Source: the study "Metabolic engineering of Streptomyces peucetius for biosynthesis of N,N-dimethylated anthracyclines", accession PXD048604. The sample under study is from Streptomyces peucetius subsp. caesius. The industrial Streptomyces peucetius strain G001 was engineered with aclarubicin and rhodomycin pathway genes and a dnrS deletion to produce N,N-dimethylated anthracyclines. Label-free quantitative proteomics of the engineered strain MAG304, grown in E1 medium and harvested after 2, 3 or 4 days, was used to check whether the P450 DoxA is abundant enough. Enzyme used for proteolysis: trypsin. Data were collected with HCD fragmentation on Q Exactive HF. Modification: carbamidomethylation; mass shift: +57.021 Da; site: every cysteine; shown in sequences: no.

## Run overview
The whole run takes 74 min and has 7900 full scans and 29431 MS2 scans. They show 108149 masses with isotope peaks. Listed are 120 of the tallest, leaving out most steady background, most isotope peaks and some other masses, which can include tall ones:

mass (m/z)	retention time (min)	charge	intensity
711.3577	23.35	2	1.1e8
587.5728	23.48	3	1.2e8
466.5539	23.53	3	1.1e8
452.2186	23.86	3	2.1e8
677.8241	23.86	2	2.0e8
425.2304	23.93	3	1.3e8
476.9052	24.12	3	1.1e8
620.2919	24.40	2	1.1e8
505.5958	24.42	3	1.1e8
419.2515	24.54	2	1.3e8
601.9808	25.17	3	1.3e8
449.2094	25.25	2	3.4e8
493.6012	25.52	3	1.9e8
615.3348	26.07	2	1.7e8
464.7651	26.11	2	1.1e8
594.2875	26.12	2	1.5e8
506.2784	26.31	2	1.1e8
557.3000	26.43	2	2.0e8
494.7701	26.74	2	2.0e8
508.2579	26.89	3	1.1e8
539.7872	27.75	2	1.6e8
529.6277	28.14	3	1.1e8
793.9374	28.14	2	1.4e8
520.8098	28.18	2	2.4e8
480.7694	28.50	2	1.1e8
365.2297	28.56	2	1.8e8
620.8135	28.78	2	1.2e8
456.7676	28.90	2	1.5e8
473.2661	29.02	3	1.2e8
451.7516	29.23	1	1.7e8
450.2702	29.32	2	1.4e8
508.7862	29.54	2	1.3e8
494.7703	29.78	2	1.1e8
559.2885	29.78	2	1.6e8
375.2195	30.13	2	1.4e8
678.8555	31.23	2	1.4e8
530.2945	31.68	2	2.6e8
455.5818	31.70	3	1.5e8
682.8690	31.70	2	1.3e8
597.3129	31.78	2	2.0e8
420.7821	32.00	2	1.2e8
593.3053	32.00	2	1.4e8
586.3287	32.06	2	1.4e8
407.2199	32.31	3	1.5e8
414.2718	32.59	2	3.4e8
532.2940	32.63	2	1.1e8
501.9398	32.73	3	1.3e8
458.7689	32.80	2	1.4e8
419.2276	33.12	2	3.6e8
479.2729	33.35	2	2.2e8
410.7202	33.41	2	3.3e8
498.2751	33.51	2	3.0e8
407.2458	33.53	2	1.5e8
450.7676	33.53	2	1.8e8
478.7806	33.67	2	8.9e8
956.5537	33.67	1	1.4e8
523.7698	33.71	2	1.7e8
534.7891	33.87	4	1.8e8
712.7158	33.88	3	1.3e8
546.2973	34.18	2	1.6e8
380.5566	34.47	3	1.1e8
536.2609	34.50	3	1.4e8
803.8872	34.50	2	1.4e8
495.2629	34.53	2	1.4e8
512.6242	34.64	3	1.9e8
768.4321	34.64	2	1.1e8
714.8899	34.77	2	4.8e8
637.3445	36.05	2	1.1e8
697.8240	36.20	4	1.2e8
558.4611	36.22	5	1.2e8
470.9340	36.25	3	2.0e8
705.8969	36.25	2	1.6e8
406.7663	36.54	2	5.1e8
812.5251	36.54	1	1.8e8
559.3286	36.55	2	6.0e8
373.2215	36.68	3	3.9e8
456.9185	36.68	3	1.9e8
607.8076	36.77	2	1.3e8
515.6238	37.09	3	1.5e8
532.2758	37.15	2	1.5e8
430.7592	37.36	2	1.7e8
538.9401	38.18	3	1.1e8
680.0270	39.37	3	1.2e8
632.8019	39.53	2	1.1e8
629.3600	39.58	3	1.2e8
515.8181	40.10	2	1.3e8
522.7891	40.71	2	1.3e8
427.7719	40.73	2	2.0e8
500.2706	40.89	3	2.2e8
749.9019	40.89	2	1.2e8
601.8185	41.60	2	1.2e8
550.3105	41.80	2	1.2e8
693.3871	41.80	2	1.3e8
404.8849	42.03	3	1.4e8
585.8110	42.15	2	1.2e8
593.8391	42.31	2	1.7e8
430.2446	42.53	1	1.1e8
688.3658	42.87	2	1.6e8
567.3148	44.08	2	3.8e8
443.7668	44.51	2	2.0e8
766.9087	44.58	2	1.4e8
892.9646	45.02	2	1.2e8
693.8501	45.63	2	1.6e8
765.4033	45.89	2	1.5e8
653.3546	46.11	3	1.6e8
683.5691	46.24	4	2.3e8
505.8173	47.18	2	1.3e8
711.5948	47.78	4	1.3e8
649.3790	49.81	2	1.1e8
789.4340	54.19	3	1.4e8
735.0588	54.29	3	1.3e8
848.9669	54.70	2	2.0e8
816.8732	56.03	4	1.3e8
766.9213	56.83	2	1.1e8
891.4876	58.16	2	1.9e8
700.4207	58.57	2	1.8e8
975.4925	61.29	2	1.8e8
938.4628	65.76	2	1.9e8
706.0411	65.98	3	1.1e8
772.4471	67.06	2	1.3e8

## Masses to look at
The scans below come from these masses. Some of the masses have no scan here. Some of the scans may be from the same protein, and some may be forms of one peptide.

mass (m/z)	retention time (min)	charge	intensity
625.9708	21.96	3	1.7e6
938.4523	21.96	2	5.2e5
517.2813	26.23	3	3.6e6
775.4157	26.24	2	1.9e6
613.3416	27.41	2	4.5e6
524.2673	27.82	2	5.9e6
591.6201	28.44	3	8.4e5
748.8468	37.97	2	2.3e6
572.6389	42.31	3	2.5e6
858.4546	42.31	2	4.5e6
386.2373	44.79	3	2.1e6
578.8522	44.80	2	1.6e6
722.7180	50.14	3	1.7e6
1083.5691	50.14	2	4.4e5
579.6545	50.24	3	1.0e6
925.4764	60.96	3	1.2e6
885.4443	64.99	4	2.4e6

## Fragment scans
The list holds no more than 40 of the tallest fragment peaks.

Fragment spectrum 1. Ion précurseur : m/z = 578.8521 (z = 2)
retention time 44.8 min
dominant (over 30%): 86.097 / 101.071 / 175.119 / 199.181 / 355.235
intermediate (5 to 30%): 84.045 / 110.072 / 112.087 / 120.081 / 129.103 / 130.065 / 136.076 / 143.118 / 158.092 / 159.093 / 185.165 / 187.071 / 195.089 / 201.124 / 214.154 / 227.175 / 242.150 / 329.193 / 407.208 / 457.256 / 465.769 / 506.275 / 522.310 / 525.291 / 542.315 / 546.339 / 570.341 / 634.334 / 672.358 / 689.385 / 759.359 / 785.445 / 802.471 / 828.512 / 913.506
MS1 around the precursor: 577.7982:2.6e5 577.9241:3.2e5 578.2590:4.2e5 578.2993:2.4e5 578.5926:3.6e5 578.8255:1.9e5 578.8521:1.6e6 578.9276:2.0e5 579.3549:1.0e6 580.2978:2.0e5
Putative peptide: LLQLFGRPGR (0.99)
Protein: Acetylornithine aminotransferase (argD, A0ABY6I2F2)
Peaks accounted for: 86.10 = immonium L/I; 199.18 = a_2; 101.07 = immonium Q; 175.12 = y_1; 355.24 = b_3; 120.08 = immonium F; 329.19 = y_3; 522.31 = y_9++; 465.77 = y_8++; 84.05 = immonium Q-NH3; 672.36 = y_6-NH3; 785.45 = y_7-NH3; 227.18 = b_2; 242.15 = int(LQ); 525.29 = y_5-NH3; 689.39 = y_6; 913.51 = y_8-NH3; 112.09 = immonium R-NH3; 214.15 = int(LQ-CO); 802.47 = y_7; 828.51 = b_7; 457.26 = y_8-NH3++; 158.09 = y_1-NH3; 542.32 = y_5; 570.34 = parent-NH3++

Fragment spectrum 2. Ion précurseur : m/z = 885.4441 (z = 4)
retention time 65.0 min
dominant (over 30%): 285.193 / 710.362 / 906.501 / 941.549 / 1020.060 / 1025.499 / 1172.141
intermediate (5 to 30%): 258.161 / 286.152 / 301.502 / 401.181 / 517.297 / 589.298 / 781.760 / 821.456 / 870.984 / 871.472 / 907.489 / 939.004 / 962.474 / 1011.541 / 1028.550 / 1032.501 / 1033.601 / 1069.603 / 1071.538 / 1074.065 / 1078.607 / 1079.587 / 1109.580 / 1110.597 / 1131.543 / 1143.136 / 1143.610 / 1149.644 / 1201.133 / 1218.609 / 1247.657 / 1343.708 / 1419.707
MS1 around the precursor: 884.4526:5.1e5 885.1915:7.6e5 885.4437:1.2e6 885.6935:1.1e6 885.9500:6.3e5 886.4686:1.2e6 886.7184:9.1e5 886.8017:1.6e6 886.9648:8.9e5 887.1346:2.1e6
Putative peptide: VWDADGTEYTDFVGGIAVNALGHAHPAVVEAVTR via the M+1 peak (0.90)
Protein: Acetylornithine aminotransferase (argD, A0ABY6I2F2)
Peaks accounted for: 1020.06 = y_21++; 941.55 = y_9; 906.50 = y_18++; 1078.61 = y_10; 258.16 = a_2; 870.98 = y_17++; 1069.60 = y_22++; 1149.64 = y_11; 401.18 = b_3; 821.46 = y_16++; 1011.54 = y_21-NH3++; 1143.14 = y_23++

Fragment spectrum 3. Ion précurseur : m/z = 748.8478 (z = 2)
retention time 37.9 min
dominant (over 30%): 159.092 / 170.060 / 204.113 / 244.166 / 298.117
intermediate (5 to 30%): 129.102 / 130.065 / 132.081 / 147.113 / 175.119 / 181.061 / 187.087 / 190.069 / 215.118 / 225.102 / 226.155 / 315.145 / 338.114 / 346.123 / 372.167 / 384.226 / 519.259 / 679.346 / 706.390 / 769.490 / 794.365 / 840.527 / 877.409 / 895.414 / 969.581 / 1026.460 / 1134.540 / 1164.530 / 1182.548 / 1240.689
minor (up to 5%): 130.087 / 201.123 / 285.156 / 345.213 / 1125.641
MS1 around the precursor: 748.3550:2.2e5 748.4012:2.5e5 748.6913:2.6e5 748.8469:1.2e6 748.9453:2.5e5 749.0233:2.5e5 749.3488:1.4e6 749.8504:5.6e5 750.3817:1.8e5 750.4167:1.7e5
Putative peptide: WQGVMTDNYGTPK (0.99)
Protein: Acetylornithine aminotransferase (argD, A0ABY6I2F2)
Peaks accounted for: 159.09 = immonium W; 298.12 = b_2-NH3; 244.17 = y_2; 1182.55 = y_11; 129.10 = y_1-H2O; 315.15 = b_2; 372.17 = b_3; 1026.46 = y_9; 895.41 = y_8; 147.11 = y_1; 679.35 = y_6; 384.23 = y_4-H2O; 226.16 = y_2-H2O; 794.37 = y_7; 877.41 = y_8-H2O; 1164.53 = y_11-H2O; 130.09 = y_1-NH3; 285.16 = int(QGV); 345.21 = y_3

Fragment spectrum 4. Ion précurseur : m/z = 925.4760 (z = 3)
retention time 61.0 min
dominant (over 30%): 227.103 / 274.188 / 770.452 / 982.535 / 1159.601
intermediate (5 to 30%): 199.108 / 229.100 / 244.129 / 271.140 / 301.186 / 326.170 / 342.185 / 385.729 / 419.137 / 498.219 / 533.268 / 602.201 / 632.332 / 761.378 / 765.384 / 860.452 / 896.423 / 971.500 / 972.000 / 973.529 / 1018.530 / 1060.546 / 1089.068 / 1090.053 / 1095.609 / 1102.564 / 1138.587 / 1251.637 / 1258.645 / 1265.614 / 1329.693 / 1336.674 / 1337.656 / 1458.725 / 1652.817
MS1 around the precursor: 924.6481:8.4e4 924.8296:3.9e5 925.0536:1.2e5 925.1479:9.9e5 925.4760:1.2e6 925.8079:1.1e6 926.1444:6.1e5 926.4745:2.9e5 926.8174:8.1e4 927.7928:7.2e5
Putative peptide: GDVPEVGPGTVLGHEAVGEIVEVGSDVR via the M+1 peak (0.99)
Peaks accounted for: 227.10 = int(PE); 274.19 = y_2; 1159.60 = y_11; 1089.07 = y_22++; 860.45 = y_8; 761.38 = y_7; 326.17 = int(VPE); 533.27 = y_5; 199.11 = int(PE-CO); 1329.69 = y_13; 1060.55 = y_21++; 632.33 = y_6; 1251.64 = y_25++; 1102.56 = y_10; 1652.82 = y_16; 1458.73 = y_14; 1138.59 = y_23++; 1258.65 = y_12; 244.13 = a_3; 973.53 = y_9; 498.22 = b_5

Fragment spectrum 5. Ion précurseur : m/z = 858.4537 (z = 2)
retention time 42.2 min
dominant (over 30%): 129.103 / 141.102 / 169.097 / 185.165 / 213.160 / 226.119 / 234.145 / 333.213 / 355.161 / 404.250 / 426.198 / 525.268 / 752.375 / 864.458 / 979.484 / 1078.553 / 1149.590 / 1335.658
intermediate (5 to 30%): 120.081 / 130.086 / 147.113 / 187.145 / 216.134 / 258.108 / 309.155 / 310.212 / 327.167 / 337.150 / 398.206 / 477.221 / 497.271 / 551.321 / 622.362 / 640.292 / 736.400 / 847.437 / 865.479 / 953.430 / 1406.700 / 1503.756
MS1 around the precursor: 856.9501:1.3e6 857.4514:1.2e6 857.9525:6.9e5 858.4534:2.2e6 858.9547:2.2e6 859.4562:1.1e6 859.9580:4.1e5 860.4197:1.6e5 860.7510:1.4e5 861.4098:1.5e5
Putative peptide: VLPAGEAVDQNAFAVSK (0.99)
Peaks accounted for: 234.15 = y_2; 979.48 = y_9; 169.10 = int(PA); 355.16 = int(PAGE); 141.10 = int(PA-CO); 185.17 = a_2; 752.38 = y_15++; 426.20 = int(PAGEA); 1149.59 = y_11; 226.12 = int(PAG); 1078.55 = y_10; 1335.66 = y_13; 404.25 = y_4; 525.27 = int(PAGEAV); 129.10 = y_1-H2O; 333.21 = y_3; 213.16 = b_2; 864.46 = y_8; 551.32 = y_5; 258.11 = int(AGE); 147.11 = y_1; 1503.76 = y_15; 120.08 = immonium F; 736.40 = y_7; 1406.70 = y_14; 216.13 = y_2-H2O; 622.36 = y_6; 310.21 = b_3; 847.44 = y_8-NH3; 130.09 = y_1-NH3

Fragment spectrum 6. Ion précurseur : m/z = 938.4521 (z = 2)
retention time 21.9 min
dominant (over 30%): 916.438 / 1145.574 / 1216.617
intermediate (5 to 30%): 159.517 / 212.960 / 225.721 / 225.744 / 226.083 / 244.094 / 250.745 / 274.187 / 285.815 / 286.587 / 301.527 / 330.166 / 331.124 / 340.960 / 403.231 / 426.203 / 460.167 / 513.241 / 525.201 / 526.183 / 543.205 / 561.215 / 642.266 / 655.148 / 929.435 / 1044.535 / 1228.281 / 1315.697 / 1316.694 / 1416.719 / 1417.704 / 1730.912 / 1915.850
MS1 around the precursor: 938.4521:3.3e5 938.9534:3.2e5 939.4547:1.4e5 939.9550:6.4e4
Putative peptide: SENETVATKPASEEEVR (0.99)
Peaks accounted for: 916.44 = y_8; 1216.62 = y_11; 1145.57 = y_10; 1044.54 = y_9; 274.19 = y_2; 244.09 = int(EN); 1416.72 = y_13; 642.27 = b_6-H2O; 403.23 = y_3; 1316.69 = y_12 isotope; 543.21 = b_5-H2O; 929.44 = parent-H2O++; 1315.70 = y_12; 331.12 = b_3; 561.22 = b_5; 226.08 = int(EN-H2O); 460.17 = b_4; 330.17 = int(ETV)

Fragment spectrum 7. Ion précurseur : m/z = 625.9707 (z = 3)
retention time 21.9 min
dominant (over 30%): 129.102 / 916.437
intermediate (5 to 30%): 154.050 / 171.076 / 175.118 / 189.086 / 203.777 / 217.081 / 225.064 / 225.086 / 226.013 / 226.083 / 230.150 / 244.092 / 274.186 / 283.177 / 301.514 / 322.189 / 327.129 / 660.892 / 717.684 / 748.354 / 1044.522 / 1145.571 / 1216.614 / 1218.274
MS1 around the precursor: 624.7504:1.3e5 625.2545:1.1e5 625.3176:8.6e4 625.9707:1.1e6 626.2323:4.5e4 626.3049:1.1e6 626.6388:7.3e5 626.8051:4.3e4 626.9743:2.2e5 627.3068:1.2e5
The same neutral mass as scan 6, at another charge and at about the same time. Shared peaks include scan 6's y_2, y_8, y_9, y_10 and y_11.
Putative peptide: SENETVATKPASEEEVR (0.99)
Peaks accounted for: 916.44 = y_8; 189.09 = a_2; 244.09 = int(EN); 1216.61 = y_11; 226.08 = int(EN-H2O); 217.08 = b_2; 274.19 = y_2; 1044.52 = y_9; 175.12 = y_1; 748.35 = y_6; 230.15 = int(TK); 1145.57 = y_10

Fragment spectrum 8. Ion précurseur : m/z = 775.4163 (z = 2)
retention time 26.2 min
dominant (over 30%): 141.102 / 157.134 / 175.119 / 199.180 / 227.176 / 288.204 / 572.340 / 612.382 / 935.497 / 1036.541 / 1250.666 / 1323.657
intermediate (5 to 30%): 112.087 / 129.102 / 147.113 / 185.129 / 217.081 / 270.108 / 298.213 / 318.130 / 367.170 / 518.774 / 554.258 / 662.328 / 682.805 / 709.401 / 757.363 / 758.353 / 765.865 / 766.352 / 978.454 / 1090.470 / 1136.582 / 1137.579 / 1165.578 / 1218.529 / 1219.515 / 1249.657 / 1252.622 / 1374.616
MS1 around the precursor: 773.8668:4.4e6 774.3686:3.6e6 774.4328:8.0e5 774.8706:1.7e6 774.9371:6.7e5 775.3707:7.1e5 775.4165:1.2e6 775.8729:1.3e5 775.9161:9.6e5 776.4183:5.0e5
Putative peptide: LLASETPEHPQTVK (0.99)
Peaks accounted for: 935.50 = y_8; 227.18 = b_2; 199.18 = a_2; 572.34 = y_5; 1323.66 = y_12; 157.13 = int(LA-CO); 1036.54 = y_9; 1252.62 = y_11; 709.40 = y_6; 185.13 = int(LA); 298.21 = b_3; 662.33 = y_12++; 1165.58 = y_10; 147.11 = y_1; 518.77 = y_9++; 318.13 = int(SET); 129.10 = y_1-H2O; 217.08 = int(SE)

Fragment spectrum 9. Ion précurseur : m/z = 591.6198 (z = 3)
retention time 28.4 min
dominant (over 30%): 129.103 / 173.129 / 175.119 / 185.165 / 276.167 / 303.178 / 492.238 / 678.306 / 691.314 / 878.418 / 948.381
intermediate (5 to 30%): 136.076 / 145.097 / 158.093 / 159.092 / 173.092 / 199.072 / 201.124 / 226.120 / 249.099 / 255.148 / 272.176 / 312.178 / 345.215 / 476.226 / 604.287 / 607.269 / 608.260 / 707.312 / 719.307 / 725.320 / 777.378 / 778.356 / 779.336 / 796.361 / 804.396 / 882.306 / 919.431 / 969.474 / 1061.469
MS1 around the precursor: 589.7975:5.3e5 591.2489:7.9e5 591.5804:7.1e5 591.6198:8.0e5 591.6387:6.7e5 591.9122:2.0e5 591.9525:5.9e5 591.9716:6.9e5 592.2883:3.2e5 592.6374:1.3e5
Putative peptide: QHSGVSEAVTVADTDTR (0.99)
Peaks accounted for: 276.17 = y_2; 678.31 = y_6; 175.12 = y_1; 878.42 = y_8; 173.13 = int(VT-CO); 492.24 = y_4; 777.38 = y_7; 796.36 = b_8; 607.27 = y_5; 778.36 = b_8-H2O; 725.32 = b_7; 201.12 = int(VT); 249.10 = b_2-NH3; 779.34 = b_8-NH3; 158.09 = y_1-NH3; 707.31 = b_7-H2O

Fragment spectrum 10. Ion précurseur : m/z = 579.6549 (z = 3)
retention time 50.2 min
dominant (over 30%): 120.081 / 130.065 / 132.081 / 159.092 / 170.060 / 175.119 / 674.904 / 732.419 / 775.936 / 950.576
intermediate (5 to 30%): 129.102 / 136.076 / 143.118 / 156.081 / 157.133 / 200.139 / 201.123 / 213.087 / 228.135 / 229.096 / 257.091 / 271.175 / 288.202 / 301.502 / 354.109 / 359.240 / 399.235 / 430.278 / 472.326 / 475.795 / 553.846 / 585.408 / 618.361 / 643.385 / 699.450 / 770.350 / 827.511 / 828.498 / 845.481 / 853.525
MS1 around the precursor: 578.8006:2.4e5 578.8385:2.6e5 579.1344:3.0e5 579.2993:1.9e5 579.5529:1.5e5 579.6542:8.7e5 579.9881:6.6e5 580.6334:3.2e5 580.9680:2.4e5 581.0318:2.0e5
Putative peptide: unknown

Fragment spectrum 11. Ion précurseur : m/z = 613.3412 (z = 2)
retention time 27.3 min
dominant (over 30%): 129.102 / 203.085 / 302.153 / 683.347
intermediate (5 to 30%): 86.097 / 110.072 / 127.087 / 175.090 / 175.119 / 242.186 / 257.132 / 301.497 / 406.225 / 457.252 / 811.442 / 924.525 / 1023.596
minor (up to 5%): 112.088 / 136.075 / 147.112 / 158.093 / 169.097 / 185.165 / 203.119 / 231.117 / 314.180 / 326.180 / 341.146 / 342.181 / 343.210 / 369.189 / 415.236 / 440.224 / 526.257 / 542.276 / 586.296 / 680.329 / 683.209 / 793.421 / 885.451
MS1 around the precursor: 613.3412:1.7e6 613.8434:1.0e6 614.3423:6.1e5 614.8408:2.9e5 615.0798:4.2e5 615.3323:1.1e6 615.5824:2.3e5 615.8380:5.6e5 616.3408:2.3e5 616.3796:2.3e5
Putative peptide: AMVLKPENPAR (0.99)
Peaks accounted for: 683.35 = y_6; 203.09 = b_2; 302.15 = b_3; 811.44 = y_7; 175.09 = a_2; 924.53 = y_8; 175.12 = y_1; 242.19 = int(LK); 457.25 = y_4; 86.10 = immonium L/I; 1023.60 = y_9; 406.23 = y_7++; 415.24 = b_4; 169.10 = int(PA); 326.18 = y_3-NH3; 343.21 = y_3; 440.22 = y_4-NH3; 586.30 = y_5; 341.15 = int(PEN); 112.09 = immonium R-NH3; 158.09 = y_1-NH3; 342.18 = y_6++; 203.12 = int(MV-CO); 231.12 = int(MV)

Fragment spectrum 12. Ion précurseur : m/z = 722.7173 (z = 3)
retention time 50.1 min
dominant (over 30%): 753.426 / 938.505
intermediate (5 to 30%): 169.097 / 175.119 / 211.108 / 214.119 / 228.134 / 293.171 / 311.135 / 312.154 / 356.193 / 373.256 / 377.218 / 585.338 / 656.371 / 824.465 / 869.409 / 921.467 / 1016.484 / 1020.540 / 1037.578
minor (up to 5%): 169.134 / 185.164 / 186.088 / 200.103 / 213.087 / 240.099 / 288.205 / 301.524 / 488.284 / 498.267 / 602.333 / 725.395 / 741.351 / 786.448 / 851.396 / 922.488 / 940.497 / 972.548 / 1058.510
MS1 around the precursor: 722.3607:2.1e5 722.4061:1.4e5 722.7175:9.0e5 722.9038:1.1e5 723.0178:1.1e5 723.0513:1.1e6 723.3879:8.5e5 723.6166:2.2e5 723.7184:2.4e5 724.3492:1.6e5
Putative peptide: VQQAAQDAGFLVNAPAPDVVR (0.99)
Protein: Acetylornithine aminotransferase (argD, A0ABY6I2F2)
Peaks accounted for: 753.43 = y_7; 938.51 = y_9; 585.34 = y_5; 373.26 = y_3; 824.47 = y_8; 228.13 = b_2; 175.12 = y_1; 869.41 = b_9; 1016.48 = b_10; 1037.58 = y_10; 169.10 = int(AP); 293.17 = y_5++; 211.11 = b_2-NH3; 377.22 = y_7++; 656.37 = y_6; 312.15 = int(PDV); 214.12 = int(VN); 921.47 = y_9-NH3; 356.19 = b_3; 1020.54 = y_10-NH3; 498.27 = b_5; 200.10 = int(QA); 488.28 = y_4; 213.09 = int(PD); 186.09 = int(NA); 741.35 = b_7; 851.40 = b_9-H2O

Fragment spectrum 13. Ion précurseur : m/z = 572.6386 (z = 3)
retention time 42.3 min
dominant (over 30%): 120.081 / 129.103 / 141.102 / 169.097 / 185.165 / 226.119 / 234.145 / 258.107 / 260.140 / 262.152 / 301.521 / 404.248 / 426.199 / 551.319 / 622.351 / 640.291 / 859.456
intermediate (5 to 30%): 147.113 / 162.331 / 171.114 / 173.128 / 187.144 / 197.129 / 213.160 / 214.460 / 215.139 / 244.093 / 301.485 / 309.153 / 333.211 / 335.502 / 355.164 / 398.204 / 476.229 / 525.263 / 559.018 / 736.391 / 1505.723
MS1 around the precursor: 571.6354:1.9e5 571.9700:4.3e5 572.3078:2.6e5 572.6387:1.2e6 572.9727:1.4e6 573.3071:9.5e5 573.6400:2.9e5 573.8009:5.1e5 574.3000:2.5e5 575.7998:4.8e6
The same neutral mass as scan 5, at another charge and at about the same time. The peaks in common include that scan's b_2, y_1, y_2, y_3, y_4, y_5, y_6 and y_7.
Putative peptide: VLPAGEAVDQNAFAVSK (0.99)
Peaks accounted for: 185.17 = a_2; 129.10 = y_1-H2O; 426.20 = int(PAGEA); 234.15 = y_2; 551.32 = y_5; 120.08 = immonium F; 622.35 = y_6; 258.11 = int(AGE); 404.25 = y_4; 226.12 = int(PAG); 736.39 = y_7; 525.26 = int(PAGEAV); 147.11 = y_1; 213.16 = b_2; 333.21 = y_3

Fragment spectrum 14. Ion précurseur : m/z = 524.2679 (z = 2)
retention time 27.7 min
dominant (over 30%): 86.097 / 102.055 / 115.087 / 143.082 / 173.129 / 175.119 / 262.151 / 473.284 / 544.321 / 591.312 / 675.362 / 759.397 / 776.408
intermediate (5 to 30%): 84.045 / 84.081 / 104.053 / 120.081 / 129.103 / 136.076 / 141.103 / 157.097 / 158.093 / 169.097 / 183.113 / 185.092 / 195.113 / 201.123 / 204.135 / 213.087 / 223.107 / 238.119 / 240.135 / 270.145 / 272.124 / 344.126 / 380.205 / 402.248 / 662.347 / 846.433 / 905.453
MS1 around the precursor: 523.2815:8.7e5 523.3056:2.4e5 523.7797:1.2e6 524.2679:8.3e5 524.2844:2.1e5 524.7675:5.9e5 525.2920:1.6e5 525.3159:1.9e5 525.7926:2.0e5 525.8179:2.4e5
Putative peptide: AAETMAANLR (0.99)
Peaks accounted for: 544.32 = y_5; 86.10 = immonium L/I; 143.08 = b_2; 115.09 = a_2; 776.41 = y_7; 675.36 = y_6; 175.12 = y_1; 473.28 = y_4; 102.06 = immonium E; 402.25 = y_3; 84.05 = immonium E-H2O; 104.05 = immonium M; 905.45 = y_8; 158.09 = y_1-NH3; 272.12 = b_3

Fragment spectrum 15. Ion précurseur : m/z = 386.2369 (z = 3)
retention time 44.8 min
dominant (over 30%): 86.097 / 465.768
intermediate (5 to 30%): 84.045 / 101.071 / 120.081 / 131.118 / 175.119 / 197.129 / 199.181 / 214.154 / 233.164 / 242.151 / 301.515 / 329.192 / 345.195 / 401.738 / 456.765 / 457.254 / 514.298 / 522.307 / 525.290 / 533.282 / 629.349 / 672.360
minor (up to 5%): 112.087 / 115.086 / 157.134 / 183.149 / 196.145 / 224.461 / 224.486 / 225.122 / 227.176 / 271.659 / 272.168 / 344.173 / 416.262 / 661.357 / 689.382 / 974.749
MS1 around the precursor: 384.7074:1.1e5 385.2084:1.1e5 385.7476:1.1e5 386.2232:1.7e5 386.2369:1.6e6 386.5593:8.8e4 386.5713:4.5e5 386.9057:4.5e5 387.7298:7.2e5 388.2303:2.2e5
The same neutral mass as scan 1, in a different charge state and at about the same time. Shared peaks include that scan's b_2, y_1, y_3, y_6, y_8++ and y_9++.
Putative peptide: LLQLFGRPGR (0.99)
Protein: Acetylornithine aminotransferase (argD, A0ABY6I2F2)
Peaks accounted for: 86.10 = immonium L/I; 465.77 = y_8++; 120.08 = immonium F; 199.18 = a_2; 522.31 = y_9++; 457.25 = y_8-NH3++; 401.74 = y_7++; 175.12 = y_1; 329.19 = y_3; 525.29 = y_5-NH3; 672.36 = y_6-NH3; 214.15 = int(LQ-CO); 84.05 = immonium Q-NH3; 242.15 = int(LQ); 345.20 = y_6++; 101.07 = immonium Q; 112.09 = immonium R-NH3; 227.18 = b_2; 689.38 = y_6; 271.66 = y_5++

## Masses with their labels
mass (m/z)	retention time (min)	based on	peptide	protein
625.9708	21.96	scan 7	SENETVATKPASEEEVR	-
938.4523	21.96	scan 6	SENETVATKPASEEEVR	-
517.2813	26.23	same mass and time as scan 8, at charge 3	LLASETPEHPQTVK	-
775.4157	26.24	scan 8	LLASETPEHPQTVK	-
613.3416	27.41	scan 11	AMVLKPENPAR	-
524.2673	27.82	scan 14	AAETMAANLR	-
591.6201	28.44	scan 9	QHSGVSEAVTVADTDTR	-
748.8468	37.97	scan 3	WQGVMTDNYGTPK	argD
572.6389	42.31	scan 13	VLPAGEAVDQNAFAVSK	-
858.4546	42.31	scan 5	VLPAGEAVDQNAFAVSK	-
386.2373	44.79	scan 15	LLQLFGRPGR	argD
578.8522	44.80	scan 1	LLQLFGRPGR	argD
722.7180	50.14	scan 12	VQQAAQDAGFLVNAPAPDVVR	argD
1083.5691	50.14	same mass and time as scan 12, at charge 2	VQQAAQDAGFLVNAPAPDVVR	argD
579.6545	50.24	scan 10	no label	-
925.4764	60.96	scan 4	GDVPEVGPGTVLGHEAVGEIVEVGSDVR via the M+1 peak	-
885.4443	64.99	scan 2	VWDADGTEYTDFVGGIAVNALGHAHPAVVEAVTR via the M+1 peak	argD

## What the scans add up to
- Scans 1, 2, 3, 12 and 15: 4 peptides of Acetylornithine aminotransferase (argD, A0ABY6I2F2). These scans cover residues 13-25, 36-69, 93-102 and 347-367 of its 401 residues.